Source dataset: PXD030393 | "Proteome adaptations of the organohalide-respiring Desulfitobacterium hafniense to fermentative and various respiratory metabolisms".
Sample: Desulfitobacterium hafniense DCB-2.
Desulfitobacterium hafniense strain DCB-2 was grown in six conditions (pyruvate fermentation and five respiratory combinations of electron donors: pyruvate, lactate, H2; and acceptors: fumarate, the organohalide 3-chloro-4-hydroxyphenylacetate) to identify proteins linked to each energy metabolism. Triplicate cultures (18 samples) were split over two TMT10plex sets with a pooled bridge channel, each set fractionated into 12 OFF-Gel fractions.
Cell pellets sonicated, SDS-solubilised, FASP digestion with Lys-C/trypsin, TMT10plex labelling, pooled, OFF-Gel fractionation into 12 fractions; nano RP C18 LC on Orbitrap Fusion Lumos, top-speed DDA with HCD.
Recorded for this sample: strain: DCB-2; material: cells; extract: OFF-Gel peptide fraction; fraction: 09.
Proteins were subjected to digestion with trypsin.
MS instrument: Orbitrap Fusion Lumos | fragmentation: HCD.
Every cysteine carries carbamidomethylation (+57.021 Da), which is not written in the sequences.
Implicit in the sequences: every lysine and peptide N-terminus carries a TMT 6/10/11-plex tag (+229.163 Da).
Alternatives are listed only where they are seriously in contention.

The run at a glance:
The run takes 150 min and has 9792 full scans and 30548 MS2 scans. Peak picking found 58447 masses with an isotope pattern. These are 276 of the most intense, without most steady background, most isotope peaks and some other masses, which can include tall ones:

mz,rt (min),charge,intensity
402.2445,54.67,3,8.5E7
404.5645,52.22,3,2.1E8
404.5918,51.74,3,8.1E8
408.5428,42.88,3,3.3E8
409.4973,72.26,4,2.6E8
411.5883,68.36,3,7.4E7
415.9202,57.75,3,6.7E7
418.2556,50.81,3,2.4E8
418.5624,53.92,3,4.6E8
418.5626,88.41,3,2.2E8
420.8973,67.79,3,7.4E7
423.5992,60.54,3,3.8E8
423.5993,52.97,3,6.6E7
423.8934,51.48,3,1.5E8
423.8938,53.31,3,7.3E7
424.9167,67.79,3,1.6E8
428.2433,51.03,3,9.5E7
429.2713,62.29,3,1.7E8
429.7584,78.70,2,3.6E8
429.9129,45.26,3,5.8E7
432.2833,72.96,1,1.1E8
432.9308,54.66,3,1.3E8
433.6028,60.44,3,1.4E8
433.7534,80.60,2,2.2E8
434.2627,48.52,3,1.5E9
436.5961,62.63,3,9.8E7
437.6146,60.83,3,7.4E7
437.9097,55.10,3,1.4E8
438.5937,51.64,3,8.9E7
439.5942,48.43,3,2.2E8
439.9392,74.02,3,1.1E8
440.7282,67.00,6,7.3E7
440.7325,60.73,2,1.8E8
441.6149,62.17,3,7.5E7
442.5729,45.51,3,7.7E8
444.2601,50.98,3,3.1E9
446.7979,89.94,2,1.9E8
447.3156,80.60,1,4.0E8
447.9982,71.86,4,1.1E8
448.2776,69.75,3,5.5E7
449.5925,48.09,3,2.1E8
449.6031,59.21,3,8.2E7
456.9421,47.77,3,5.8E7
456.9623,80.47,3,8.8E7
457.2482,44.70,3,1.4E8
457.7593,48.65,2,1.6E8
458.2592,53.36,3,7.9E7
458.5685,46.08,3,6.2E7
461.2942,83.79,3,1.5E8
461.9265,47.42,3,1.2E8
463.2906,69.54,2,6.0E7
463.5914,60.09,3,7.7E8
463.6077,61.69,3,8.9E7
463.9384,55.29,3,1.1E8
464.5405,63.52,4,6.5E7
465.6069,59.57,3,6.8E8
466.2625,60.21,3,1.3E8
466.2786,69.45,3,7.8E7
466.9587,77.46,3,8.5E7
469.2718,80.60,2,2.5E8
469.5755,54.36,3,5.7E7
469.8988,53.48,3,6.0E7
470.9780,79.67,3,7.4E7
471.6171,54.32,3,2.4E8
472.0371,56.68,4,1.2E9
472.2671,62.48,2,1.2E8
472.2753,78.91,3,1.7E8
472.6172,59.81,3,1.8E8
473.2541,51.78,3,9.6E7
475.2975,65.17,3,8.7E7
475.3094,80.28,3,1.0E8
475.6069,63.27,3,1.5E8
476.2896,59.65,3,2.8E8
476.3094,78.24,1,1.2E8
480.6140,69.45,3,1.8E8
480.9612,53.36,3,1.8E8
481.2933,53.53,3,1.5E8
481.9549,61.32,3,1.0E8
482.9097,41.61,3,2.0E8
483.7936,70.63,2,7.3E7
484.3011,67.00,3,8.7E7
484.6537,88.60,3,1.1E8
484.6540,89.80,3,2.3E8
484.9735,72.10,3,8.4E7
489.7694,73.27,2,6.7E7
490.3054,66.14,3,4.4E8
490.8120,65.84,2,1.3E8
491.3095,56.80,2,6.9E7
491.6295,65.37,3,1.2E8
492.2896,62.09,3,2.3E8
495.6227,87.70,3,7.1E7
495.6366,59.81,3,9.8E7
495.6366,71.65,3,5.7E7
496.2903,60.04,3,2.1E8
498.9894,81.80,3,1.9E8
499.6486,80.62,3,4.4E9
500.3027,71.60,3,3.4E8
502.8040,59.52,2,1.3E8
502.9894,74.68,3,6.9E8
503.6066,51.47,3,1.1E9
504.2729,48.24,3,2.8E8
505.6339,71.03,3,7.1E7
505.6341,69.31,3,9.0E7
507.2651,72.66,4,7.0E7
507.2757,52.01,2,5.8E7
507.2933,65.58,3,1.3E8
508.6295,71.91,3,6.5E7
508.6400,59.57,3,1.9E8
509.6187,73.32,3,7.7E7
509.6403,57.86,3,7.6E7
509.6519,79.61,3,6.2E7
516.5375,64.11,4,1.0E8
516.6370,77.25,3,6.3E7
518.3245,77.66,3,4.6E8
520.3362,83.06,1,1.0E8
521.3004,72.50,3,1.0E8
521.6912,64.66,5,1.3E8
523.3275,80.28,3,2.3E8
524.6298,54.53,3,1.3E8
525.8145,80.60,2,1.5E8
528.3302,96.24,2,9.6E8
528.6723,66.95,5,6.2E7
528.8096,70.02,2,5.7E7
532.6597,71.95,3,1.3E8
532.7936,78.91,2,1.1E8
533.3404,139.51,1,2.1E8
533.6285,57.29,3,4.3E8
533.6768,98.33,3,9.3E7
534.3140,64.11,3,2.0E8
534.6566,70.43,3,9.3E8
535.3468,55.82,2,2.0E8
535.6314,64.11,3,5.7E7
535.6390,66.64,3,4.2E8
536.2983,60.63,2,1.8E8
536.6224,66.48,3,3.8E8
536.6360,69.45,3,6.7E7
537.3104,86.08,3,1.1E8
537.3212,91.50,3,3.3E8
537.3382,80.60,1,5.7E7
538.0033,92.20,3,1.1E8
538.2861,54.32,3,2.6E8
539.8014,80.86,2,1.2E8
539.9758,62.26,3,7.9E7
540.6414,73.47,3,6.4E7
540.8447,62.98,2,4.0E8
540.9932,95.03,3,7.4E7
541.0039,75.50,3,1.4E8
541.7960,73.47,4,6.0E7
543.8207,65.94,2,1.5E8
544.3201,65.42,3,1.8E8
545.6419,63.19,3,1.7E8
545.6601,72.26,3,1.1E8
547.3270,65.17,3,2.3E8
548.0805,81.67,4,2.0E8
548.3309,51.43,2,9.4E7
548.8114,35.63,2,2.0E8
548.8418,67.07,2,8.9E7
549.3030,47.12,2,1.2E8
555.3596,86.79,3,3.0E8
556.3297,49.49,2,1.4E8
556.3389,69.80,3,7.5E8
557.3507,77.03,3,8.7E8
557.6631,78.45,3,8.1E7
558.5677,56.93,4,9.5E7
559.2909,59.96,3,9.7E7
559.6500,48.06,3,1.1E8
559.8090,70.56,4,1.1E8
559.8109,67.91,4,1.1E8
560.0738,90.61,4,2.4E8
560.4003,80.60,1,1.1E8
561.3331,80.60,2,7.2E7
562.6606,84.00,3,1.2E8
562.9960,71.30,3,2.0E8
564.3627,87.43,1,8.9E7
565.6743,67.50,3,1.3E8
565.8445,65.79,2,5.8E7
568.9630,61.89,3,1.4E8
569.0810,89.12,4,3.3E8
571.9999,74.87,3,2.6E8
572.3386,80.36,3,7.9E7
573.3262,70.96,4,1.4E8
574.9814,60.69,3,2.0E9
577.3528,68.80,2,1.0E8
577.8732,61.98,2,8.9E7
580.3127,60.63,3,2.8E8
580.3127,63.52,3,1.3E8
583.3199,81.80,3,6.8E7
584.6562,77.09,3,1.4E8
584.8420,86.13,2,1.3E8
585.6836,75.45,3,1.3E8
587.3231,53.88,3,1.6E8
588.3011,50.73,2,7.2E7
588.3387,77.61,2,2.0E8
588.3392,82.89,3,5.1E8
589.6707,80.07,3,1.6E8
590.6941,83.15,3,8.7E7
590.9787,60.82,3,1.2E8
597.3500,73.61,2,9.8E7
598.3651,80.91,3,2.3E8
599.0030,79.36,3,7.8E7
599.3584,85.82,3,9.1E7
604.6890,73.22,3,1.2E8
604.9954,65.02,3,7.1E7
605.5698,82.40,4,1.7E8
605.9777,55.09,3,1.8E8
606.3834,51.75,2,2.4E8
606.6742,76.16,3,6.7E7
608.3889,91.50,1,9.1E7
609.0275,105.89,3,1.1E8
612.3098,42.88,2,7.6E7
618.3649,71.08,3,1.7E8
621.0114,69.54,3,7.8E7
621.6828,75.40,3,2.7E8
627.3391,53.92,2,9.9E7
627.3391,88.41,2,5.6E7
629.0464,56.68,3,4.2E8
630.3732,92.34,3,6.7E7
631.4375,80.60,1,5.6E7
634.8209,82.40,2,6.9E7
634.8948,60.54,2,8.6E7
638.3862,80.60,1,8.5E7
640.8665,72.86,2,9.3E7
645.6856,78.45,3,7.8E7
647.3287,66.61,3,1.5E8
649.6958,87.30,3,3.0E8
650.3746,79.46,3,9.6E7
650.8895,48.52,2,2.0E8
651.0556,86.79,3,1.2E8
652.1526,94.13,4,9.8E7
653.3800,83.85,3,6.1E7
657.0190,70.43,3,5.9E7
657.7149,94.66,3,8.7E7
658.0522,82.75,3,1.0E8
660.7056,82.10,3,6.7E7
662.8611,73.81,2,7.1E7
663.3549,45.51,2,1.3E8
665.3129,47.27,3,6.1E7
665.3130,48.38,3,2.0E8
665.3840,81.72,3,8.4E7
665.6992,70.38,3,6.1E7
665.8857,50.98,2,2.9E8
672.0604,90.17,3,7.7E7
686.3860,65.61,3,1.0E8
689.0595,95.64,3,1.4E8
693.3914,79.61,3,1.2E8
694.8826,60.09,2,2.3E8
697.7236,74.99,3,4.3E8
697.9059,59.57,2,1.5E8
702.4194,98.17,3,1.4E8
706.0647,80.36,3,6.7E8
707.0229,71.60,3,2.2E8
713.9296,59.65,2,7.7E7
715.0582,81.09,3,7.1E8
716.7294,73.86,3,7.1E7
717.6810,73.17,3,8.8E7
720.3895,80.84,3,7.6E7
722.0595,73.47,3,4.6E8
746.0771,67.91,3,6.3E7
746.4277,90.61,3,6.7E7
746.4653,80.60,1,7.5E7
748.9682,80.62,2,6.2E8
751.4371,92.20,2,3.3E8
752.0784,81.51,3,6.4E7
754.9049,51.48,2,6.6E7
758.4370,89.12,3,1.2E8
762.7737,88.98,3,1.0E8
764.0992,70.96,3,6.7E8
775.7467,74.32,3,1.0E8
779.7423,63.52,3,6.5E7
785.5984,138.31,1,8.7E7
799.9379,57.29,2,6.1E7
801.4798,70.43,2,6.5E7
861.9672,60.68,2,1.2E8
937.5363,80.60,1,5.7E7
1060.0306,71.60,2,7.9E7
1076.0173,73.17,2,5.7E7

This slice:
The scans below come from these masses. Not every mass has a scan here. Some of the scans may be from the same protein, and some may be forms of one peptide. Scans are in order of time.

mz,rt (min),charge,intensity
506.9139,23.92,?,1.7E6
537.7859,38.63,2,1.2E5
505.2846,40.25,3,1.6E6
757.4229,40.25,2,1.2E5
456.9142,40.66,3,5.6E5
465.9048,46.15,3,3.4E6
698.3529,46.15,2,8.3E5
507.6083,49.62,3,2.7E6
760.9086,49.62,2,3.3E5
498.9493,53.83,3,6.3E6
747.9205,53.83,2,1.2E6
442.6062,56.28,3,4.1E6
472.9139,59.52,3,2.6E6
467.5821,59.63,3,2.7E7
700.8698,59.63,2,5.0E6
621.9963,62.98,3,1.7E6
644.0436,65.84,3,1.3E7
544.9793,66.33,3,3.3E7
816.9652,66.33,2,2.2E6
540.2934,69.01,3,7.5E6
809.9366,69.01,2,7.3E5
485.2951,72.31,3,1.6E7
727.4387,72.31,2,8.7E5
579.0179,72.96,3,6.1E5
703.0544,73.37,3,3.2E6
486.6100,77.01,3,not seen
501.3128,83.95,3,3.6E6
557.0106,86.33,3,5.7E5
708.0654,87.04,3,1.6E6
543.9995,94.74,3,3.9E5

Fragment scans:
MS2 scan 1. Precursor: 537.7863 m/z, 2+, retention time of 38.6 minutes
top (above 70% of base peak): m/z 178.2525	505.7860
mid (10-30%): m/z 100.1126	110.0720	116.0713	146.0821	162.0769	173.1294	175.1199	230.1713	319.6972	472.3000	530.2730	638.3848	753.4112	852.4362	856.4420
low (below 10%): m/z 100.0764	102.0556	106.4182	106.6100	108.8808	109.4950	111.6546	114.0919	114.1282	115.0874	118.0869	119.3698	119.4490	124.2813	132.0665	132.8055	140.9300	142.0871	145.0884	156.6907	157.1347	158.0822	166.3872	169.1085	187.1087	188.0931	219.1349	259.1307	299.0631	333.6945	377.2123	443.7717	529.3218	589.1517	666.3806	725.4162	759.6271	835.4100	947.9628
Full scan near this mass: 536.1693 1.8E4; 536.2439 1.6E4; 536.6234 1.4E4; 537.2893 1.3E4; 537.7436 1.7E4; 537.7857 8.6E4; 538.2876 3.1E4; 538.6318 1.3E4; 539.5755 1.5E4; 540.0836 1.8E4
Peak annotations: y1 = 175.1199, b2 = 472.3000, b3 = 529.3218, b4 = 666.3806, b4^2 = 333.6945, b5 = 753.4112, b5^2 = 377.2123, a4 = 638.3848, a5 = 725.4162, precursor-64^2 = 505.7860, imm. E = 102.0556, imm. H = 110.0720, cleaved tag = 230.1713
Ranked matches:
1. LEGHSM(ox)R (90%)
Protein: Uncharacterized protein (Dhaf_3103, B8G065)

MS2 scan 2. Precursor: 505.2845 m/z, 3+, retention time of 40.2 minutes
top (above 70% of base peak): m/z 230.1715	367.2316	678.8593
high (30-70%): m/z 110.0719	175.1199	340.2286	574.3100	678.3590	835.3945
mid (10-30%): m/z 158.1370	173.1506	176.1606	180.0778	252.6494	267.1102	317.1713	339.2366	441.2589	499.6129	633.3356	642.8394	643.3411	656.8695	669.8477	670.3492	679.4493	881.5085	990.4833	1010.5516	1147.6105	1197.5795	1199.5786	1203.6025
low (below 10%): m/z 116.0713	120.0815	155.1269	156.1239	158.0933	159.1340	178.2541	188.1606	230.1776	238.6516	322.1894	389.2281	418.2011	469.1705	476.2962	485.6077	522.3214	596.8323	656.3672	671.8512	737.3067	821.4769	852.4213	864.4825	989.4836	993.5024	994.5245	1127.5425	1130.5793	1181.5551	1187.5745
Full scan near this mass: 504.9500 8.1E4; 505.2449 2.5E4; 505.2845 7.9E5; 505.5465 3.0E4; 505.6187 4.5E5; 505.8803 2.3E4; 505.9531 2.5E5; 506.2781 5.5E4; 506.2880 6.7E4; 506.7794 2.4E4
Peak annotations: y1 = 175.1199, y2 = 322.1894, y3 = 679.4493, y3^2 = 340.2286, y5 = 881.5085, y5^2 = 441.2589, y6 = 1010.5516, y7 = 1147.6105, y7^2 = 574.3100, b1 = 367.2316, b2^2 = 252.6494, b3 = 633.3356, b3^2 = 317.1713, b5 = 835.3945, b5^2 = 418.2011, b6^2 = 596.8323, y1-17 = 158.0933, y4-17^2 = 389.2281, y5-17 = 864.4825, y7-17 = 1130.5793, a1 = 339.2366, a2 = 476.2962, precursor-17^3 = 499.6129, internal HE = 267.1102, internal HESD = 469.1705, imm. H = 110.0719, imm. F = 120.0815, cleaved tag = 230.1715
Ranked matches:
1. HHESDKFR (99%)
Protein: 4Fe-4S ferredoxin iron-sulfur binding domain protein (Dhaf_4103, B8FTM0)

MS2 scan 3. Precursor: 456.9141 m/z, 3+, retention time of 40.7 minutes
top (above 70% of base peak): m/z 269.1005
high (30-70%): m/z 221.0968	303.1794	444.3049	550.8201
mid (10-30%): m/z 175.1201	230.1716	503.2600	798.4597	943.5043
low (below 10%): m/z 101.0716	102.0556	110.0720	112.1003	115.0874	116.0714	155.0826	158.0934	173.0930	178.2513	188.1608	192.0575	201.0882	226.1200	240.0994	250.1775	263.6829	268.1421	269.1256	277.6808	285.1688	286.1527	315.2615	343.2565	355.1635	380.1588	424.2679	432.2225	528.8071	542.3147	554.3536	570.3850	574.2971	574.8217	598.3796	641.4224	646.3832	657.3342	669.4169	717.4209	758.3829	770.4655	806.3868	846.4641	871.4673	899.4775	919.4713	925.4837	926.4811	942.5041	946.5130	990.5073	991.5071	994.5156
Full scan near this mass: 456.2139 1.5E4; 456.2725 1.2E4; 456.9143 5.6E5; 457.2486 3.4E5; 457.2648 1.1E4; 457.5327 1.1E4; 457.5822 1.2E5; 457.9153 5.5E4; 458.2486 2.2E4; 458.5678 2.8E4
Peak annotations: nothing assigned
Ranked matches: not identified

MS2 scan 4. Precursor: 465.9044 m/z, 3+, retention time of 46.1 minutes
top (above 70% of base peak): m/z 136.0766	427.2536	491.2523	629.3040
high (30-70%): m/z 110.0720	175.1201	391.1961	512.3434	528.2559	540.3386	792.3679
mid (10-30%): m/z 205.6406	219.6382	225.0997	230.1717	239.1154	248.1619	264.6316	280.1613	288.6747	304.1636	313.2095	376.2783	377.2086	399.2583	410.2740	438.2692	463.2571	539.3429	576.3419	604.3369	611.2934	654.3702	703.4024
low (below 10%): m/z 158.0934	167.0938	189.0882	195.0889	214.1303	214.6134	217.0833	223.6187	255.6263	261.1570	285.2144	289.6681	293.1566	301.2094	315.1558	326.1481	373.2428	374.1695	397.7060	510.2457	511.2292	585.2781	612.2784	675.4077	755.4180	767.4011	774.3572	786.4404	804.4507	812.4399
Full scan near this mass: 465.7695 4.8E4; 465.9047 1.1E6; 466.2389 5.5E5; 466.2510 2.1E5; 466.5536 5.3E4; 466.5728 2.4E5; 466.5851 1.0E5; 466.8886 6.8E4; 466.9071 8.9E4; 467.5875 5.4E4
Peak annotations: y1 = 175.1201, y2 = 304.1636, y3 = 391.1961, y4 = 528.2559, y4^2 = 264.6316, y5 = 629.3040, y5^2 = 315.1558, y6 = 792.3679, b1 = 377.2086, b2 = 491.2523, b3 = 604.3369, b4 = 767.4011, b8^2 = 611.2934, y1-17 = 158.0934, y3-17 = 374.1695, y4-18 = 510.2457, y4-17 = 511.2292, y4-18^2 = 255.6263, y5-17 = 612.2784, y6-18 = 774.3572, b2-64 = 427.2536, b3-64 = 540.3386, b4-64 = 703.4024, b5-64 = 804.4507, a2 = 463.2571, a3 = 576.3419, internal SE-28 = 189.0882, internal SE = 217.0833, internal HS = 225.0997, internal TH = 239.1154, internal THS = 326.1481, imm. H = 110.0720, imm. Y = 136.0766, cleaved tag = 230.1717
Ranked matches:
1. M(ox)NIYTHSER (99%)
Protein: Sulfur carrier protein FdhD (fdhD, B8FZL9)

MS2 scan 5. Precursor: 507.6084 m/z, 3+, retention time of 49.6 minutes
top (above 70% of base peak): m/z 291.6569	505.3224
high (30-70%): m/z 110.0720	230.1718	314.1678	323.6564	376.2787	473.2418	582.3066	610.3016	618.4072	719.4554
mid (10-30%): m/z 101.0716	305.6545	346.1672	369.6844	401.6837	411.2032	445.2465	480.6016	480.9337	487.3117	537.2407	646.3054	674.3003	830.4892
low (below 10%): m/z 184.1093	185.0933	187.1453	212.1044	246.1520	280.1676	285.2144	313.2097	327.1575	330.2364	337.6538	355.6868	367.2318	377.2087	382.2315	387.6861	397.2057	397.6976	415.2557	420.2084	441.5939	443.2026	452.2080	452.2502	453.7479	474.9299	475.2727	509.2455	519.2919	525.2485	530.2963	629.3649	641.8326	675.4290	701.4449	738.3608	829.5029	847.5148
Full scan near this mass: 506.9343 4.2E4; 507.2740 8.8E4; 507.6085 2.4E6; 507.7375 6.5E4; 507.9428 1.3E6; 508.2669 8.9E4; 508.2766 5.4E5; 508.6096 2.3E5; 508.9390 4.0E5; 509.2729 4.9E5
Peak annotations: y1 = 376.2787, y2 = 505.3224, y3 = 618.4072, y4 = 719.4554, y5 = 847.5148, b1 = 377.2087, b2 = 537.2407, b3 = 674.3003, b3^2 = 337.6538, b4^2 = 401.6837, b5^2 = 452.2080, y2-18 = 487.3117, y4-18 = 701.4449, y5-18 = 829.5029, y5-17 = 830.4892, y5-18^2 = 415.2557, b2-64 = 473.2418, b3-64 = 610.3016, b4-64 = 738.3608, b5-18^2 = 443.2026, a2 = 509.2455, a3 = 646.3054, imm. Q = 101.0716, imm. H = 110.0720, cleaved tag = 230.1718
Ranked matches:
1. M(ox)CHQTIEK (99%)
Protein: HEPN domain protein (Dhaf_3857, B8FS85)

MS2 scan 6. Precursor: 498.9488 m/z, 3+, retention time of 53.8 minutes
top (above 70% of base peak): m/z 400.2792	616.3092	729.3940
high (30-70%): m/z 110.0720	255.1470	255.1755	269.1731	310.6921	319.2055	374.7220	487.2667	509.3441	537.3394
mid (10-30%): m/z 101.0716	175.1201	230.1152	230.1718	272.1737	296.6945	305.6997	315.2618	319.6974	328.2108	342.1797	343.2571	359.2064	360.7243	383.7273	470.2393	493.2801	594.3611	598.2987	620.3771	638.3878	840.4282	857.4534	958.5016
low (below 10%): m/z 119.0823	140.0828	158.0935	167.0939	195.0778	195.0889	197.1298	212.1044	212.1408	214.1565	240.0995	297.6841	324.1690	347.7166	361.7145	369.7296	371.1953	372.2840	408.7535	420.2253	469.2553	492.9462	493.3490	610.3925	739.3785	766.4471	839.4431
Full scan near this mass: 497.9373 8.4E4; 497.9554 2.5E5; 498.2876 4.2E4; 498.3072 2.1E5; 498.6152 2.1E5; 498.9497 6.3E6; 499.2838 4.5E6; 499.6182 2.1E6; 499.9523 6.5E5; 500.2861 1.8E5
Peak annotations: y1 = 175.1201, y2 = 272.1737, y3 = 359.2064, y4 = 487.2667, y5 = 616.3092, y6 = 729.3940, y7 = 857.4534, y8 = 958.5016, b1 = 343.2571, b2 = 400.2792, b3 = 537.3394, b3^2 = 269.1731, b4 = 638.3878, b4^2 = 319.6974, b5 = 766.4471, b5^2 = 383.7273, y1-17 = 158.0935, y2-17 = 255.1470, y3-17 = 342.1797, y4-18 = 469.2553, y4-17 = 470.2393, y5-18 = 598.2987, y7-18 = 839.4431, y7-17 = 840.4282, y7-18^2 = 420.2253, b4-18 = 620.3771, b4-18^2 = 310.6921, b5-18^2 = 374.7220, a1 = 315.2618, a2 = 372.2840, a3 = 509.3441, a4 = 610.3925, precursor-18^3 = 492.9462, internal GH-28 = 167.0939, internal GH = 195.0889, internal TQ-18 = 212.1044, internal TQ = 230.1152, internal QIE = 371.1953, imm. Q = 101.0716, imm. H = 110.0720, cleaved tag = 230.1718
Ranked matches:
1. IGHTQIEQSPR (99%)
Protein: TRAP dicarboxylate transporter-DctP subunit (Dhaf_1793, B8FQE9)

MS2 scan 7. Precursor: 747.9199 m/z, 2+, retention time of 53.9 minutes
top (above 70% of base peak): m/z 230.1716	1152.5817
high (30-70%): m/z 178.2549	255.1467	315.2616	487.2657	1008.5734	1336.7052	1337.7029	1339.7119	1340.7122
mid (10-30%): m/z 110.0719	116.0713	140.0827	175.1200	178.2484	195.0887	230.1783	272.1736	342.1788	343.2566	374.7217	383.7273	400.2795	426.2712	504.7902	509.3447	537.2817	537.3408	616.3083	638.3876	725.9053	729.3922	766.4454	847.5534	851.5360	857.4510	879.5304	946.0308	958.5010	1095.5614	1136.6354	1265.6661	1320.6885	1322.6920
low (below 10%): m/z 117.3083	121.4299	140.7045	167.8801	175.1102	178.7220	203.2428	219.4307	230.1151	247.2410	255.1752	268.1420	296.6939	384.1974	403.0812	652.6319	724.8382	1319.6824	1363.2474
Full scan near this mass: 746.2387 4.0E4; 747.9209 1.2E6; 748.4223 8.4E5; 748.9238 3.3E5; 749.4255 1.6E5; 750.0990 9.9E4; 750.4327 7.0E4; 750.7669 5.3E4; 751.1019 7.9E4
Same neutral mass as scan 6, at another charge and at about the same time. Shared peaks include scan 6's b5^2, y1, y2, y4, y5, y6, y7 and y8.
Peak annotations: y1 = 175.1200, y2 = 272.1736, y4 = 487.2657, y5 = 616.3083, y6 = 729.3922, y7 = 857.4510, y8 = 958.5010, y9 = 1095.5614, y10 = 1152.5817, b1 = 343.2566, b2 = 400.2795, b3 = 537.3408, b4 = 638.3876, b5 = 766.4454, b5^2 = 383.7273, b6 = 879.5304, b7 = 1008.5734, b7^2 = 504.7902, b8 = 1136.6354, y2-17 = 255.1467, y3-17 = 342.1788, b5-18^2 = 374.7217, a1 = 315.2616, a3 = 509.3447, a6 = 851.5360, internal GH = 195.0887, internal TQ = 230.1151, imm. H = 110.0719, cleaved tag = 230.1716
Ranked matches:
1. IGHTQIEQSPR (99%)
Protein: TRAP dicarboxylate transporter-DctP subunit (Dhaf_1793, B8FQE9)

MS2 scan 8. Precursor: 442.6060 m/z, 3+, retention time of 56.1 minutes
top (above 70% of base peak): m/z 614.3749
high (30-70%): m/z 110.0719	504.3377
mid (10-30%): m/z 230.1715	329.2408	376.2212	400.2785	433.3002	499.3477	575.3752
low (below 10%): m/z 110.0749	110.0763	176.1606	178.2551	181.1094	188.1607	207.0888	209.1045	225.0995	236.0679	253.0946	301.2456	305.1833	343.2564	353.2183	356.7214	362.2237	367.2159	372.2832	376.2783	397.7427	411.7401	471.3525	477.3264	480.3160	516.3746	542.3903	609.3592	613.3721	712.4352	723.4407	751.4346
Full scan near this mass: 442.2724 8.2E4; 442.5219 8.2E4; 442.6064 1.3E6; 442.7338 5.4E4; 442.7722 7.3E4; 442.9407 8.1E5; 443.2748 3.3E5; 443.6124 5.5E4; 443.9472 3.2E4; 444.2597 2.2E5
Peak annotations: y1 = 376.2783, y2 = 433.3002, y3 = 504.3377, y4 = 575.3752, y5 = 712.4352, y5^2 = 356.7214, b1 = 329.2408, b2 = 400.2785, b3 = 499.3477, b4 = 614.3749, b5 = 751.4346, b5^2 = 376.2212, b6^2 = 411.7401, b5-18^2 = 367.2159, a1 = 301.2456, a2 = 372.2832, a3 = 471.3525, a5 = 723.4407, internal HA-28 = 181.1094, internal HA = 209.1045, internal N(deam)H-28 = 225.0995, internal N(deam)H = 253.0946, imm. H = 110.0719, cleaved tag = 230.1715
Ranked matches:
1. VAVN(deam)HAAGK (99%)
Protein: 3-dehydroquinate synthase (aroB, B8FQ90)

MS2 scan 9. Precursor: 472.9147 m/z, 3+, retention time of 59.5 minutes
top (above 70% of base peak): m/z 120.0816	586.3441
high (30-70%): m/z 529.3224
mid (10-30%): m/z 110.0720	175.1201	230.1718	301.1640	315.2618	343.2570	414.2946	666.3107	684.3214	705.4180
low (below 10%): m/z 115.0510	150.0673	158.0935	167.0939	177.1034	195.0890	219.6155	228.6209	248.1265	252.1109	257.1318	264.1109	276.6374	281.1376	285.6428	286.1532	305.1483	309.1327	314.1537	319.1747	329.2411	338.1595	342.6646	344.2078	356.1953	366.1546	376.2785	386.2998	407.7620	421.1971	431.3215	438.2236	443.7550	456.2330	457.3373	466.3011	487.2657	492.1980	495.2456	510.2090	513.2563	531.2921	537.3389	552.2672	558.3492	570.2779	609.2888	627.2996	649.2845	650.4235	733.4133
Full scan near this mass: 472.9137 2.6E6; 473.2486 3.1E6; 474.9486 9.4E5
Peak annotations: y1 = 175.1201, y3 = 456.2330, y3^2 = 228.6209, y4 = 513.2563, y4^2 = 257.1318, y5 = 570.2779, y5^2 = 285.6428, y6 = 627.2996, y6^2 = 314.1537, y7 = 684.3214, y7^2 = 342.6646, b1 = 343.2570, b2 = 414.2946, b3 = 529.3224, b4 = 586.3441, b5 = 733.4133, y1-17 = 158.0935, y2-17 = 286.1532, y3-18 = 438.2236, y4-18 = 495.2456, a1 = 315.2618, a2 = 386.2998, a4 = 558.3492, a5 = 705.4180, internal GG = 115.0510, imm. H = 110.0720, imm. F = 120.0816, cleaved tag = 230.1718
Ranked matches:
1. IADGFGGGGH(ox)QR (70%)
2. other (30%)
Protein: Phosphoesterase RecJ domain protein (Dhaf_3674, B8FR04), if the peptide is right

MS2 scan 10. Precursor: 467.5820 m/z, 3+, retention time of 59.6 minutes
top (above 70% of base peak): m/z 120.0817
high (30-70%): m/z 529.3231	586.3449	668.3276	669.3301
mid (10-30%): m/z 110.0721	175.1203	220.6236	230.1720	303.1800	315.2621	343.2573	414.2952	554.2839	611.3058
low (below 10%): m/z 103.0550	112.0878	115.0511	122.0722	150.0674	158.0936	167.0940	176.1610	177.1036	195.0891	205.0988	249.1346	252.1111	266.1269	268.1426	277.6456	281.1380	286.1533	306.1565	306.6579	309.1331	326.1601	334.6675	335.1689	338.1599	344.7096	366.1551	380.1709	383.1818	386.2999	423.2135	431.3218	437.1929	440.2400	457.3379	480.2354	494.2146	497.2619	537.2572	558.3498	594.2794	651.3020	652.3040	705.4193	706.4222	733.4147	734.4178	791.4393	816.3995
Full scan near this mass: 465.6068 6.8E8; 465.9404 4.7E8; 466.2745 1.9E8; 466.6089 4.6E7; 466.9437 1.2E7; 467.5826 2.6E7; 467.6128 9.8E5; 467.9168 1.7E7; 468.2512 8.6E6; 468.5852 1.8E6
Peak annotations: y1 = 175.1203, y2 = 303.1800, y3 = 440.2400, y3^2 = 220.6236, y4 = 497.2619, y4^2 = 249.1346, y5 = 554.2839, y5^2 = 277.6456, y6 = 611.3058, y6^2 = 306.1565, y7 = 668.3276, y7^2 = 334.6675, b1 = 343.2573, b2 = 414.2952, b3 = 529.3231, b4 = 586.3449, b5 = 733.4147, y1-17 = 158.0936, y2-17 = 286.1533, y3-17 = 423.2135, y4-17 = 480.2354, y5-17 = 537.2572, y6-17 = 594.2794, y7-17 = 651.3020, a1 = 315.2621, a2 = 386.2999, a4 = 558.3498, a5 = 705.4193, internal GG = 115.0511, internal GH-28 = 167.0940, internal GF-28 = 177.1036, internal GH = 195.0891, internal GF = 205.0988, internal GGH = 252.1111, internal HQ = 266.1269, internal GGGH = 309.1331, internal GGHQ = 380.1709, imm. H = 110.0721, imm. R-17 = 112.0878, imm. F = 120.0817, cleaved tag = 230.1720
Ranked matches:
1. IADGFGGGGHQR (99%)
Protein: Phosphoesterase RecJ domain protein (Dhaf_3674, B8FR04)

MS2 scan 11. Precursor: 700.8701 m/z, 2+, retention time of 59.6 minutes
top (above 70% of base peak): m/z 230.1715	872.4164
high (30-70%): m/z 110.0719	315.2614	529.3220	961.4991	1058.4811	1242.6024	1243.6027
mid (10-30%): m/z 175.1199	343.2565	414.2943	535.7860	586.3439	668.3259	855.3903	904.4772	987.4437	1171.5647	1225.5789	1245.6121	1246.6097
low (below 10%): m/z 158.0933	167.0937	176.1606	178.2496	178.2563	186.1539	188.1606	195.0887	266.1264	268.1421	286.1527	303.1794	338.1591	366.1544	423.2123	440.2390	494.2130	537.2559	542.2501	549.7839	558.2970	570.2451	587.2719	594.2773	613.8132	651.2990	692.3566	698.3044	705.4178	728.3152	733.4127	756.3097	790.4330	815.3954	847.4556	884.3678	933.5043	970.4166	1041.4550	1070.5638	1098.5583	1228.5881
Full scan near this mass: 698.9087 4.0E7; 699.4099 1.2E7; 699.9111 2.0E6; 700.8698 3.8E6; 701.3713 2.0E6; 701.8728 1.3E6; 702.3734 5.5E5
The same neutral mass as scan 10, at another charge and at about the same time. The peaks in common include that scan's b2, b3, b4, b5, y1, y2, y3 and y7.
Peak annotations: y1 = 175.1199, y2 = 303.1794, y3 = 440.2390, y7 = 668.3259, y8 = 815.3954, y9 = 872.4164, y10 = 987.4437, y11 = 1058.4811, b1 = 343.2565, b2 = 414.2943, b3 = 529.3220, b4 = 586.3439, b5 = 733.4127, b6 = 790.4330, b7 = 847.4556, b8 = 904.4772, b9 = 961.4991, b10 = 1098.5583, b10^2 = 549.7839, b11^2 = 613.8132, y1-17 = 158.0933, y2-17 = 286.1527, y3-17 = 423.2123, y5-17 = 537.2559, y6-17 = 594.2773, y7-17 = 651.2990, y9-17 = 855.3903, y10-17 = 970.4166, y11-17 = 1041.4550, a1 = 315.2614, a5 = 705.4178, a9 = 933.5043, a10 = 1070.5638, precursor-17^2 = 692.3566, internal GH-28 = 167.0937, internal GH = 195.0887, internal HQ = 266.1264, imm. H = 110.0719, cleaved tag = 230.1715
Ranked matches:
1. IADGFGGGGHQR (99%)
Protein: Phosphoesterase RecJ domain protein (Dhaf_3674, B8FR04)

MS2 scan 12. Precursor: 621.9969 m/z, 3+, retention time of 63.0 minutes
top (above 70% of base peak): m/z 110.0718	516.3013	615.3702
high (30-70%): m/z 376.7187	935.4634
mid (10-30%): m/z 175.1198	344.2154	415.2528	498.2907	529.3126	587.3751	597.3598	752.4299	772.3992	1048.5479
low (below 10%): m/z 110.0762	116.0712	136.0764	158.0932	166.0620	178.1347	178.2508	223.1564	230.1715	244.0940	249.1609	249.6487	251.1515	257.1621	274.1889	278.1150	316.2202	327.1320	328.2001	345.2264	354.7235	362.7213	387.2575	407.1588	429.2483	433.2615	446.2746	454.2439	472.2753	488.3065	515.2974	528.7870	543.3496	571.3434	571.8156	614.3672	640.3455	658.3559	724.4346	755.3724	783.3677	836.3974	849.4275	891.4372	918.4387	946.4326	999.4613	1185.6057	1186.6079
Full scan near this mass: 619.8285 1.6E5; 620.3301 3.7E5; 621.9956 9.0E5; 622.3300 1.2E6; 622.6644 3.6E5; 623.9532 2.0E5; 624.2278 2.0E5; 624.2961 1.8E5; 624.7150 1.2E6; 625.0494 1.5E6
Peak annotations: y1 = 175.1198, y2 = 274.1889, y3 = 345.2264, y4 = 446.2746, y7 = 836.3974, y8 = 999.4613, b1 = 344.2154, b2 = 415.2528, b3 = 516.3013, b4 = 615.3702, b5 = 752.4299, b5^2 = 376.7187, b6^2 = 433.2615, b8^2 = 571.8156, y1-17 = 158.0932, y2-17 = 257.1621, y3-17 = 328.2001, y4-17 = 429.2483, y5-64 = 529.3126, y6-64 = 658.3559, y7-64 = 772.3992, y8-64 = 935.4634, y9-64 = 1048.5479, y10-64 = 1185.6057, b3-18 = 498.2907, b4-18 = 597.3598, a1 = 316.2202, a2 = 387.2575, a3 = 488.3065, a4 = 587.3751, a5 = 724.4346, internal HI-28 = 223.1564, internal NE = 244.0940, internal HI = 251.1515, internal YN = 278.1150, internal YNE = 407.1588, imm. H = 110.0718, imm. Y = 136.0764, cleaved tag = 230.1715, y10-64 iso1 = 1186.6079
Ranked matches:
1. NATVHIYNEM(ox)TAVR (99%)
Protein: Nucleotidyltransferase substrate binding protein, HI0074 family (Dhaf_0348, B8G1P2)

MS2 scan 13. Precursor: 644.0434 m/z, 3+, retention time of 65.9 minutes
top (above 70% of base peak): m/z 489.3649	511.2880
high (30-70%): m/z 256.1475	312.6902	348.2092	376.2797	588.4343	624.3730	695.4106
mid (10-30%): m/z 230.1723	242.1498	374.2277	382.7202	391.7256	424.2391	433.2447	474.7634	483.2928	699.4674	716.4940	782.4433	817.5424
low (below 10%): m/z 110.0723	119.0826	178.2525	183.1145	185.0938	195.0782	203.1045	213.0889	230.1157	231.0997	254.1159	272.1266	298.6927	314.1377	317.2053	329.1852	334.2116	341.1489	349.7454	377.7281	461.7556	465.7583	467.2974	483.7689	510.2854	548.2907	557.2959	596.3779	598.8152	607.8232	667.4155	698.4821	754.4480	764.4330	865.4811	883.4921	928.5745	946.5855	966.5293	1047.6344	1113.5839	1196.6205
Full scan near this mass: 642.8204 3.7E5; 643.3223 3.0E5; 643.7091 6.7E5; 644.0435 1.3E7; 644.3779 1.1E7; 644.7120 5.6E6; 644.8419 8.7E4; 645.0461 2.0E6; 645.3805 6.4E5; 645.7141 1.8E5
Peak annotations: y1 = 376.2797, y2 = 489.3649, y3 = 588.4343, y4 = 716.4940, y5 = 817.5424, y6 = 946.5855, y7 = 1047.6344, b1 = 317.2053, b2 = 374.2277, b3 = 511.2880, b3^2 = 256.1475, b4 = 624.3730, b4^2 = 312.6902, b5 = 695.4106, b5^2 = 348.2092, b6 = 782.4433, b6^2 = 391.7256, b7 = 883.4921, b9 = 1113.5839, b9^2 = 557.2959, b10^2 = 607.8232, y4-18 = 698.4821, y4-17 = 699.4674, y6-18 = 928.5745, b6-18 = 764.4330, b6-18^2 = 382.7202, b7-18 = 865.4811, b7-18^2 = 433.2447, b8-18 = 966.5293, b8-18^2 = 483.7689, b9-18^2 = 548.2907, b10-18 = 1196.6205, b10-18^2 = 598.8152, a3 = 483.2928, a4 = 596.3779, a5 = 667.4155, a6 = 754.4480, internal TT-18 = 185.0938, internal TT = 203.1045, internal TE-18 = 213.0889, internal TQ = 230.1157, internal TE = 231.0997, internal TQV = 329.1852, imm. H = 110.0723, cleaved tag = 230.1723
Ranked matches:
1. SGHLASTTETQVIK (99%)
Protein: Sulfur carrier protein FdhD (fdhD, B8FZL9)

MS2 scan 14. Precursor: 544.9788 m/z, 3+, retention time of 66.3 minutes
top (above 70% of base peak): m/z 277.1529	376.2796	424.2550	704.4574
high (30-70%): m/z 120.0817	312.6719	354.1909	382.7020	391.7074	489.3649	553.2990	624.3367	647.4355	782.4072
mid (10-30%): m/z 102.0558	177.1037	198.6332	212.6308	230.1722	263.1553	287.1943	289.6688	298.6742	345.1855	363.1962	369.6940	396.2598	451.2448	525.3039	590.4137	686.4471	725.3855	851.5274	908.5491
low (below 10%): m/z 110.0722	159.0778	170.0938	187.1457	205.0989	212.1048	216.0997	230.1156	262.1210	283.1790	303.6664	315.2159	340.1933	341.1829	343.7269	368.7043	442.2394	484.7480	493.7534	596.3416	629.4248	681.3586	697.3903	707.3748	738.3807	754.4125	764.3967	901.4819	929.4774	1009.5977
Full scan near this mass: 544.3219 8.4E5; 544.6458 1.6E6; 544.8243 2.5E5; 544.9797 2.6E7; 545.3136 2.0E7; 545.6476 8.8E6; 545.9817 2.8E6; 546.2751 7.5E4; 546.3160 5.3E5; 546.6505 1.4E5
Peak annotations: y1 = 376.2796, y2 = 489.3649, y3 = 590.4137, y4 = 647.4355, y5 = 704.4574, y6 = 851.5274, y7 = 908.5491, y8 = 1009.5977, b1 = 287.1943, b2 = 424.2550, b2^2 = 212.6308, b3 = 553.2990, b3^2 = 277.1529, b4 = 624.3367, b4^2 = 312.6719, b5 = 725.3855, b5^2 = 363.1962, b6 = 782.4072, b6^2 = 391.7074, b7 = 929.4774, b8^2 = 493.7534, y4-18 = 629.4248, y4-18^2 = 315.2159, y5-18 = 686.4471, y5-18^2 = 343.7269, y10-18^2 = 596.3416, b4-18^2 = 303.6664, b5-18 = 707.3748, b5-18^2 = 354.1909, b6-18 = 764.3967, b6-18^2 = 382.7020, b8-18^2 = 484.7480, a2 = 396.2598, a3 = 525.3039, a5 = 697.3903, a6 = 754.4125, a7 = 901.4819, internal TG = 159.0778, internal GF-28 = 177.1037, internal GF = 205.0989, internal ATG-18 = 212.1048, internal GGT = 216.0997, internal ATG = 230.1156, internal GFG = 262.1210, imm. E = 102.0558, imm. H = 110.0722, imm. F = 120.0817, cleaved tag = 230.1722
Ranked matches:
1. GHEATGFGGTLK (99%)
Protein: 4Fe-4S ferredoxin iron-sulfur binding domain protein (Dhaf_4103, B8FTM0)

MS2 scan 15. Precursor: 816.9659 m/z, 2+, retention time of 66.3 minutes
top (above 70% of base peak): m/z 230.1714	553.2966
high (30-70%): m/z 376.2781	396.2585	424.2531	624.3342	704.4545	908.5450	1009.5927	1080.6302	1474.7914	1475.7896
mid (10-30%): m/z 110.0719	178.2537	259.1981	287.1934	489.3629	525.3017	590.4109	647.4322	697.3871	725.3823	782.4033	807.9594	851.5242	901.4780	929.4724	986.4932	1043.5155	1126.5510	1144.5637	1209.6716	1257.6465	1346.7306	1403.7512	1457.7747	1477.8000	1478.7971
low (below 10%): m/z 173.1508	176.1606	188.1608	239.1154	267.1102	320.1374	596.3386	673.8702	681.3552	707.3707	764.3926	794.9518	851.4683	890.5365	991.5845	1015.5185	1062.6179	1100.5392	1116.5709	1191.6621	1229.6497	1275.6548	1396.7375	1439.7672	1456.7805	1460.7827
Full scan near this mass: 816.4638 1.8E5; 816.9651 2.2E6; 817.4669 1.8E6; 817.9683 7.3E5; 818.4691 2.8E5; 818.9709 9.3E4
Same neutral mass as scan 14, at another charge and at about the same time. The peaks in common include scan 14's y1, y2, y3, y4, y5, y6, y7 and y8.
Peak annotations: y1 = 376.2781, y2 = 489.3629, y3 = 590.4109, y4 = 647.4322, y5 = 704.4545, y6 = 851.5242, y7 = 908.5450, y8 = 1009.5927, y9 = 1080.6302, y10 = 1209.6716, y11 = 1346.7306, y11^2 = 673.8702, b1 = 287.1934, b2 = 424.2531, b3 = 553.2966, b4 = 624.3342, b5 = 725.3823, b6 = 782.4033, b7 = 929.4724, b8 = 986.4932, b9 = 1043.5155, b10 = 1144.5637, b11 = 1257.6465, y7-18 = 890.5365, y8-18 = 991.5845, y9-18 = 1062.6179, y10-18 = 1191.6621, y10-18^2 = 596.3386, b5-18 = 707.3707, b6-18 = 764.3926, b10-18 = 1126.5510, a1 = 259.1981, a2 = 396.2585, a3 = 525.3017, a5 = 697.3871, a7 = 901.4780, a9 = 1015.5185, a10 = 1116.5709, a11 = 1229.6497, precursor-18^2 = 807.9594, internal HE-28 = 239.1154, internal HE = 267.1102, imm. H = 110.0719, cleaved tag = 230.1714
Ranked matches:
1. GHEATGFGGTLK (99%)
Protein: 4Fe-4S ferredoxin iron-sulfur binding domain protein (Dhaf_4103, B8FTM0)

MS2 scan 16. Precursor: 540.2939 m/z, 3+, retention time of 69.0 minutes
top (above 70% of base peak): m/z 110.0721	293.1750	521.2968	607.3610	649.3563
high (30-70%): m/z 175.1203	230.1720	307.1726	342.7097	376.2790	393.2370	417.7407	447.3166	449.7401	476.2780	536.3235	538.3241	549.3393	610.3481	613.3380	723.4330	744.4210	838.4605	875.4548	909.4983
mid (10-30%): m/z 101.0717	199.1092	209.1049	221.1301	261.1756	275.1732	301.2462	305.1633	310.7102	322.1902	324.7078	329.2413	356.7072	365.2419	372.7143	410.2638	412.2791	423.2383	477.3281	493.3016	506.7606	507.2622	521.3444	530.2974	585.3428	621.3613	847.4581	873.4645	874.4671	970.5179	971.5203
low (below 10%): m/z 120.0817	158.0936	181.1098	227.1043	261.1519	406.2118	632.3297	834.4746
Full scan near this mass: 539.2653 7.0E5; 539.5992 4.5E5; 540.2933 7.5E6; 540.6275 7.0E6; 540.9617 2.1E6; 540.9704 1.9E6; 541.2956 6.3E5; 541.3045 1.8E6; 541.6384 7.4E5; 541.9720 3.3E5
Peak annotations: y1 = 175.1203, y2 = 322.1902, y3 = 423.2383, y4 = 536.3235, y5 = 607.3610, y6 = 744.4210, y6^2 = 372.7143, y7 = 873.4645, y8 = 970.5179, b1 = 393.2370, b2 = 521.2968, b3 = 649.3563, b5 = 875.4548, b6^2 = 506.7606, y1-17 = 158.0936, y2-17 = 305.1633, y3-17 = 406.2118, b3-17 = 632.3297, a1 = 365.2419, a2 = 493.3016, a3 = 621.3613, a5 = 847.4581, internal HA-28 = 181.1098, internal PE-28 = 199.1092, internal HA = 209.1049, internal PE = 227.1043, imm. Q = 101.0717, imm. H = 110.0721, imm. F = 120.0817, cleaved tag = 230.1720, b6^2 iso1 = 507.2622, y7 iso1 = 874.4671, y8 iso1 = 971.5203
Ranked matches:
1. YQQPEHALTFR (99%)
Protein: Uncharacterized protein (Dhaf_3103, B8G065)

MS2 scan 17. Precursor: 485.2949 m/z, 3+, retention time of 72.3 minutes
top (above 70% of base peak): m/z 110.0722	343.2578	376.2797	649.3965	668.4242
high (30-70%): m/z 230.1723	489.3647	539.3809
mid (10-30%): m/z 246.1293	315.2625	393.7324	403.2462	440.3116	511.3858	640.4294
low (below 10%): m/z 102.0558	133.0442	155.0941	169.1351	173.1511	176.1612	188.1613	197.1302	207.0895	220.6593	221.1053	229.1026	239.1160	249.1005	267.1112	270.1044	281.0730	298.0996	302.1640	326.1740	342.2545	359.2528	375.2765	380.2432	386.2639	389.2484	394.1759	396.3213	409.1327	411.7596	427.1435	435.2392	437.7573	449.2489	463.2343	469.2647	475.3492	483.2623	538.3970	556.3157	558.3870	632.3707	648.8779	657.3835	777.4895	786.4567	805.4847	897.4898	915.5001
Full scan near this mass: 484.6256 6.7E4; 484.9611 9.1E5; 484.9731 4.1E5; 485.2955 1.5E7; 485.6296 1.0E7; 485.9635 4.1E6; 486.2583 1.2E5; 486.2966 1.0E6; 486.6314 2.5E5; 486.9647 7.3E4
Peak annotations: y1 = 376.2797, y2 = 489.3647, y3 = 649.3965, y4 = 786.4567, y4^2 = 393.7324, y5 = 915.5001, y7^2 = 556.3157, b1 = 343.2578, b2 = 440.3116, b3 = 539.3809, b4 = 668.4242, b5 = 805.4847, b5^2 = 403.2462, b6^2 = 483.2623, y1-17 = 359.2528, y3-17 = 632.3707, y5-18 = 897.4898, y5-18^2 = 449.2489, a1 = 315.2625, a3 = 511.3858, a4 = 640.4294, a5 = 777.4895, internal PV-28 = 169.1351, internal PV = 197.1302, internal EH-28 = 239.1160, internal EH-18 = 249.1005, internal EH = 267.1112, internal HC-28 = 270.1044, internal HC = 298.0996, internal PVE = 326.1740, internal EHC-18 = 409.1327, internal EHC = 427.1435, internal PVEH = 463.2343, imm. E = 102.0558, imm. H = 110.0722, imm. C(cam) = 133.0442, cleaved tag = 230.1723
Ranked matches:
1. LPVEHCIK (99%)
Protein: Isochorismatase hydrolase (Dhaf_2040, B8FRT9)

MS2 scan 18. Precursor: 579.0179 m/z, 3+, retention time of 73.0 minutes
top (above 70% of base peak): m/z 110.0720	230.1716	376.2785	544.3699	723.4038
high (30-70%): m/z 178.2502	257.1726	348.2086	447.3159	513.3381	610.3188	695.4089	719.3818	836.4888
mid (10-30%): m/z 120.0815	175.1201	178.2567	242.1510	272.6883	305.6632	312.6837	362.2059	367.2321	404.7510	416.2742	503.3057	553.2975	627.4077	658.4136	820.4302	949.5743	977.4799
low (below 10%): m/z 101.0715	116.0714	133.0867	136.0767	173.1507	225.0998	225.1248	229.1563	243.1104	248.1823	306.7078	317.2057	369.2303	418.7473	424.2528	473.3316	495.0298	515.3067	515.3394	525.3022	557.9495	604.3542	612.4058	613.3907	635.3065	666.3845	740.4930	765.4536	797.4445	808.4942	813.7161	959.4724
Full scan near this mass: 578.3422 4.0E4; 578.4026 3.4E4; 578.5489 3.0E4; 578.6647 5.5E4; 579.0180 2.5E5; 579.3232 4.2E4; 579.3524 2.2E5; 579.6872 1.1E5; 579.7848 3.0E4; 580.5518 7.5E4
Peak annotations: y1 = 376.2785, y2 = 447.3159, y3 = 544.3699, y3^2 = 272.6883, y4 = 658.4136, b1 = 367.2321, b2 = 424.2528, b3 = 553.2975, b4 = 610.3188, b4^2 = 305.6632, b5 = 723.4038, b5^2 = 362.2059, b6 = 836.4888, b6^2 = 418.7473, b7 = 949.5743, a3 = 525.3022, a5 = 695.4089, a6 = 808.4942, internal LQ = 242.1510, internal QN = 243.1104, imm. Q = 101.0715, imm. H = 110.0720, cleaved tag = 230.1716
Ranked matches:
1. HGEGLILQNPAK (99%)
Protein: Uncharacterized protein (Dhaf_3522, B8FQ79)

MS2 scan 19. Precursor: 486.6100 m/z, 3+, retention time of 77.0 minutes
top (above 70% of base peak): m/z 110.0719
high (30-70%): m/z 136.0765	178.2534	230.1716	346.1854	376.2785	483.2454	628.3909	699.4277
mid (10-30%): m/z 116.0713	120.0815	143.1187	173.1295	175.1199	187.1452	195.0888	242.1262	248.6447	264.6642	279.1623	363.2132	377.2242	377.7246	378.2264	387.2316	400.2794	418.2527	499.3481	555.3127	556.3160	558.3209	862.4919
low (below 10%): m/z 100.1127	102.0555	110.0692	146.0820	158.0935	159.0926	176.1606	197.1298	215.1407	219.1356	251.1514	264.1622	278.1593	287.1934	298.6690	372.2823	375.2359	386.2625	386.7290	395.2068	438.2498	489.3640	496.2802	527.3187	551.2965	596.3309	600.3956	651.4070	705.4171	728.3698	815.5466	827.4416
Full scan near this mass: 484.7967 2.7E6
Peak annotations: y1 = 175.1199, y4 = 346.1854, y5 = 483.2454, y5^2 = 242.1262, y6 = 596.3309, y6^2 = 298.6690, b1 = 287.1934, b2 = 400.2794, b3 = 499.3481, b4 = 628.3909, b5 = 699.4277, b6 = 862.4919, y1-17 = 158.0935, a2 = 372.2823, a4 = 600.3956, internal HG = 195.0888, internal IH = 251.1514, imm. E = 102.0555, imm. H = 110.0719, imm. Y = 136.0765, cleaved tag = 230.1716
Ranked matches:
1. GIVEAYIHGGGR (99%)
Protein: Elongation factor Ts (tsf, B8FRG4)

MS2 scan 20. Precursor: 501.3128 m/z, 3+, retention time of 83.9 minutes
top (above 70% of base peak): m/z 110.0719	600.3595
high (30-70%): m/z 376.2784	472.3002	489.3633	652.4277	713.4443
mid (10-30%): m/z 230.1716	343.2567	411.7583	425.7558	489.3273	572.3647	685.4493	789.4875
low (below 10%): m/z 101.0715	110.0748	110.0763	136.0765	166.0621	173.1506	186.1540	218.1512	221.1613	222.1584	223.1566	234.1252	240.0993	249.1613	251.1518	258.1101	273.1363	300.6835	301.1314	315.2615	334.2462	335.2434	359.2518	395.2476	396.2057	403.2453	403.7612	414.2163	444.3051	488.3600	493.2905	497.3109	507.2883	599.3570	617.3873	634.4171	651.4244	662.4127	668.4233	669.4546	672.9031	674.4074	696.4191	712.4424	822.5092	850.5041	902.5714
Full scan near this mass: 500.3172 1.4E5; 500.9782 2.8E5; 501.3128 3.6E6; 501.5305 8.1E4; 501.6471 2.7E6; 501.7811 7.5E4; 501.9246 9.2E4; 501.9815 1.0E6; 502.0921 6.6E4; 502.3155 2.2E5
Peak annotations: y1 = 376.2784, y2 = 489.3633, y3 = 652.4277, y4 = 789.4875, y4^2 = 395.2476, y5 = 902.5714, b1 = 343.2567, b2 = 472.3002, b3 = 600.3595, b4 = 713.4443, b5 = 850.5041, b5^2 = 425.7558, b6^2 = 507.2883, y1-17 = 359.2518, y3-18 = 634.4171, b4-17 = 696.4191, a1 = 315.2615, a2 = 444.3051, a3 = 572.3647, a4 = 685.4493, a5 = 822.5092, internal LH-28 = 223.1566, internal EQ-18 = 240.0993, internal LH = 251.1518, internal EQ = 258.1101, internal HY-28 = 273.1363, internal HY = 301.1314, internal LHY = 414.2163, imm. Q = 101.0715, imm. H = 110.0719, imm. Y = 136.0765, cleaved tag = 230.1716
Ranked matches:
1. LEQLHYLK (99%)
Protein: Transcriptional regulator, LysR family (Dhaf_2038, B8FRG0)

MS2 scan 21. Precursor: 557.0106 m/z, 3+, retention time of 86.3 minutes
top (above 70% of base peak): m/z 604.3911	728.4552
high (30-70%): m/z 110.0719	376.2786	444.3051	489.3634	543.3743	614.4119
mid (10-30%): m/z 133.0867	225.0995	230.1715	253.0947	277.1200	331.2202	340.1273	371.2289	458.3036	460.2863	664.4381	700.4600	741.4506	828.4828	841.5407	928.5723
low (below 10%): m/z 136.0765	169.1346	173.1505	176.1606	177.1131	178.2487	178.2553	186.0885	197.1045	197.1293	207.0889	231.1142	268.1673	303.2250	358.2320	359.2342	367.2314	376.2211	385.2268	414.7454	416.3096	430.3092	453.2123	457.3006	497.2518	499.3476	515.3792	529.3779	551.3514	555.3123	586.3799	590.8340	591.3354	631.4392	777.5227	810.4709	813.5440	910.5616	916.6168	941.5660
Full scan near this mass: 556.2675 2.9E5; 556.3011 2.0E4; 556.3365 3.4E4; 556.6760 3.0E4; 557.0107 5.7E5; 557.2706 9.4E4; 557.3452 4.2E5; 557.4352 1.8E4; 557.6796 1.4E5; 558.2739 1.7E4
Peak annotations: y1 = 376.2786, y2 = 489.3634, y3 = 604.3911, y4 = 741.4506, y4^2 = 371.2289, y5 = 828.4828, y5^2 = 414.7454, y6 = 941.5660, y8^3 = 376.2211, b1 = 331.2202, b2 = 444.3051, b3 = 543.3743, b4 = 614.4119, b5 = 728.4552, b6 = 841.5407, b7 = 928.5723, b9^2 = 590.8340, y3-18 = 586.3799, y5-18 = 810.4709, y8-17^2 = 555.3123, b7-18 = 910.5616, a1 = 303.2250, a2 = 416.3096, a3 = 515.3792, a5 = 700.4600, a6 = 813.5440, internal AN = 186.0885, internal SH-28 = 197.1045, internal SH-18 = 207.0889, internal SH = 225.0995, internal HD = 253.0947, internal SHD = 340.1273, internal ISHD = 453.2123, imm. H = 110.0719, cleaved tag = 230.1715, b9^2 iso1 = 591.3354
Ranked matches:
1. TLVANISHDLK (99%)
Protein: histidine kinase (Dhaf_1528, B8FP55)

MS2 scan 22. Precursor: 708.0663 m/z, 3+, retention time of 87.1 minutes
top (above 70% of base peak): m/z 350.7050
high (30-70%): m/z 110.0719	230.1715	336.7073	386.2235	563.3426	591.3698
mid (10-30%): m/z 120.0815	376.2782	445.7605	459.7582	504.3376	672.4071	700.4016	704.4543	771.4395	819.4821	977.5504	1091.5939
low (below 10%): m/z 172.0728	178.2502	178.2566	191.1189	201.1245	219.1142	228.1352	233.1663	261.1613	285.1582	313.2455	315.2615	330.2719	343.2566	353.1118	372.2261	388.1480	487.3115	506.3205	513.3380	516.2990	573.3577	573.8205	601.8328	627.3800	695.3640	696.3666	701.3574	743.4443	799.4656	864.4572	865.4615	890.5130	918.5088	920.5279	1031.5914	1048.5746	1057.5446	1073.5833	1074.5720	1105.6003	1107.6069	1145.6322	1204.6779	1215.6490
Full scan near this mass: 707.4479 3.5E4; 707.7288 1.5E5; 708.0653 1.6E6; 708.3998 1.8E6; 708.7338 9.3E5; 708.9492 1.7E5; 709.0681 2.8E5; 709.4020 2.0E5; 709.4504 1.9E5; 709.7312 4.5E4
Peak annotations: y1 = 376.2782, y2 = 504.3376, y3 = 591.3698, y4 = 704.4543, y5 = 819.4821, y6 = 920.5279, y7 = 977.5504, y8 = 1091.5939, y9 = 1204.6779, b1 = 343.2566, b2 = 506.3205, b3 = 563.3426, b4 = 700.4016, b4^2 = 350.7050, b5 = 771.4395, b5^2 = 386.2235, b6 = 918.5088, b6^2 = 459.7582, b7 = 1031.5914, b7^2 = 516.2990, b8 = 1145.6322, b9^2 = 601.8328, y2-17 = 487.3115, y3-18 = 573.3577, y8-18 = 1073.5833, y8-17 = 1074.5720, b11-17^2 = 701.3574, a1 = 315.2615, a4 = 672.4071, a5 = 743.4443, a6 = 890.5130, internal NG = 172.0728, internal AF-28 = 191.1189, internal IS = 201.1245, internal AF = 219.1142, internal LN = 228.1352, internal FL-28 = 233.1663, internal FL = 261.1613, internal LNG = 285.1582, internal NGTD = 388.1480, imm. H = 110.0719, imm. F = 120.0815, cleaved tag = 230.1715
Ranked matches:
1. LYGHAFLNGTDISQK (99%)
Protein: Sulfur carrier protein FdhD (fdhD, B8FZL9)

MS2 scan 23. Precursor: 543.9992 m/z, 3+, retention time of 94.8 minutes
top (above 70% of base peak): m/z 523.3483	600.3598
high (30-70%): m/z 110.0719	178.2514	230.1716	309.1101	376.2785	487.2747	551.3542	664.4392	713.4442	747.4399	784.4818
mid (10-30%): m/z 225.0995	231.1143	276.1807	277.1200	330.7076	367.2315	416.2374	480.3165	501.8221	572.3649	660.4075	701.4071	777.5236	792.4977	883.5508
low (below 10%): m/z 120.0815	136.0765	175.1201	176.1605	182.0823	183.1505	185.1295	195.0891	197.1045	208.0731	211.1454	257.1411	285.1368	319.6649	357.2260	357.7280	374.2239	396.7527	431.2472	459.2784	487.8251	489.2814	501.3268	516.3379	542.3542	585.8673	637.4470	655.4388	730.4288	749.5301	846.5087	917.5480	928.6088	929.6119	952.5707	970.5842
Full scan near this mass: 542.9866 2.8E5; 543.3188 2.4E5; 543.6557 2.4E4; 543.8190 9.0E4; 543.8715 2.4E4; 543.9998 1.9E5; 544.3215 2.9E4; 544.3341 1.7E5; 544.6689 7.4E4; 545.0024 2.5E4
Peak annotations: y1 = 376.2785, y2 = 523.3483, y3 = 660.4075, y3^2 = 330.7076, y4 = 747.4399, y4^2 = 374.2239, y5 = 846.5087, y6 = 917.5480, y6^2 = 459.2784, y8^2 = 572.3649, b2 = 416.2374, b3 = 487.2747, b4 = 600.3598, b5 = 713.4442, b6 = 784.4818, b7 = 883.5508, b8 = 970.5842, b8-18 = 952.5707, internal AL = 185.1295, internal SH-28 = 197.1045, internal SH = 225.0995, internal HF-28 = 257.1411, internal HF = 285.1368, imm. H = 110.0719, imm. F = 120.0815, cleaved tag = 230.1716
Ranked matches:
1. ADALIAVSHFK (99%)
Protein: 4Fe-4S ferredoxin iron-sulfur binding domain protein (Dhaf_4103, B8FTM0)

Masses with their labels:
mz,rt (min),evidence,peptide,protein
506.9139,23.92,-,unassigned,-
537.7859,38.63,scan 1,LEGHSM(ox)R,Uncharacterized protein (B8G065)
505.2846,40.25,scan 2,HHESDKFR,4Fe-4S ferredoxin iron-sulfur binding domain protein (B8FTM0)
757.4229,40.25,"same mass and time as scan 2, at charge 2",HHESDKFR,4Fe-4S ferredoxin iron-sulfur binding domain protein (B8FTM0)
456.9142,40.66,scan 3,unassigned,-
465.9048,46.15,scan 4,M(ox)NIYTHSER,fdhD
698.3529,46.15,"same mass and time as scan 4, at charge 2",M(ox)NIYTHSER,fdhD
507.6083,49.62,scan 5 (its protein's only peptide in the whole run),M(ox)CHQTIEK,HEPN domain protein (B8FS85) (rests on one peptide)
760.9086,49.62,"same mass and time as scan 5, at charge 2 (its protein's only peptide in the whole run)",M(ox)CHQTIEK,HEPN domain protein (B8FS85) (rests on one peptide)
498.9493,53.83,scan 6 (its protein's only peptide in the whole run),IGHTQIEQSPR,TRAP dicarboxylate transporter-DctP subunit (B8FQE9) (rests on one peptide)
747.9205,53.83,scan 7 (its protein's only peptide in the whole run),IGHTQIEQSPR,TRAP dicarboxylate transporter-DctP subunit (B8FQE9) (rests on one peptide)
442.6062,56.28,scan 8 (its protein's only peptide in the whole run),VAVN(deam)HAAGK,aroB (rests on one peptide)
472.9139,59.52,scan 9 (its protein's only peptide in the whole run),IADGFGGGGH(ox)QR (uncertain),"Phosphoesterase RecJ domain protein (B8FR04), if the peptide is right (rests on one peptide)"
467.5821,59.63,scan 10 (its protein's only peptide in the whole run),IADGFGGGGHQR,Phosphoesterase RecJ domain protein (B8FR04) (rests on one peptide)
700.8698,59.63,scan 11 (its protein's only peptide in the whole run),IADGFGGGGHQR,Phosphoesterase RecJ domain protein (B8FR04) (rests on one peptide)
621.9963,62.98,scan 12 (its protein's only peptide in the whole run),NATVHIYNEM(ox)TAVR,"Nucleotidyltransferase substrate binding protein, HI0074 family (B8G1P2) (rests on one peptide)"
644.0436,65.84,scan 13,SGHLASTTETQVIK,fdhD
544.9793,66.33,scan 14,GHEATGFGGTLK,4Fe-4S ferredoxin iron-sulfur binding domain protein (B8FTM0)
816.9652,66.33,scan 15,GHEATGFGGTLK,4Fe-4S ferredoxin iron-sulfur binding domain protein (B8FTM0)
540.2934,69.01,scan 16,YQQPEHALTFR,Uncharacterized protein (B8G065)
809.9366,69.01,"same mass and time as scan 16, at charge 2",YQQPEHALTFR,Uncharacterized protein (B8G065)
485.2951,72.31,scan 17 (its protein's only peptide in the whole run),LPVEHCIK,Isochorismatase hydrolase (B8FRT9) (rests on one peptide)
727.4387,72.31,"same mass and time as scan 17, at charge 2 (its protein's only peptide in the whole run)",LPVEHCIK,Isochorismatase hydrolase (B8FRT9) (rests on one peptide)
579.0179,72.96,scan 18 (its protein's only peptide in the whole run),HGEGLILQNPAK,Uncharacterized protein (B8FQ79) (rests on one peptide)
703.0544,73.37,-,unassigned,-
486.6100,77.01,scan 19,GIVEAYIHGGGR,tsf
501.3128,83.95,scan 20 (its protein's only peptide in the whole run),LEQLHYLK,"Transcriptional regulator, LysR family (B8FRG0) (rests on one peptide)"
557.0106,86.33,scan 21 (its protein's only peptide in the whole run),TLVANISHDLK,histidine kinase (B8FP55) (rests on one peptide)
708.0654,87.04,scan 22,LYGHAFLNGTDISQK,fdhD
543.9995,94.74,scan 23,ADALIAVSHFK,4Fe-4S ferredoxin iron-sulfur binding domain protein (B8FTM0)

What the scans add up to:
- Scans 1 and 16: 2 peptides of Uncharacterized protein (Dhaf_3103, B8G065). These scans cover residues 36-46 and 72-78 of its 170 residues.
- Scans 2, 14, 15 and 23: 3 peptides of 4Fe-4S ferredoxin iron-sulfur binding domain protein (Dhaf_4103, B8FTM0). These scans cover residues 145-167 and 329-336 of its 367 residues.
- Scans 4, 13 and 22: 3 peptides of Sulfur carrier protein FdhD (fdhD, B8FZL9). These scans cover residues 2-15, 186-200 and 254-262 of its 266 residues.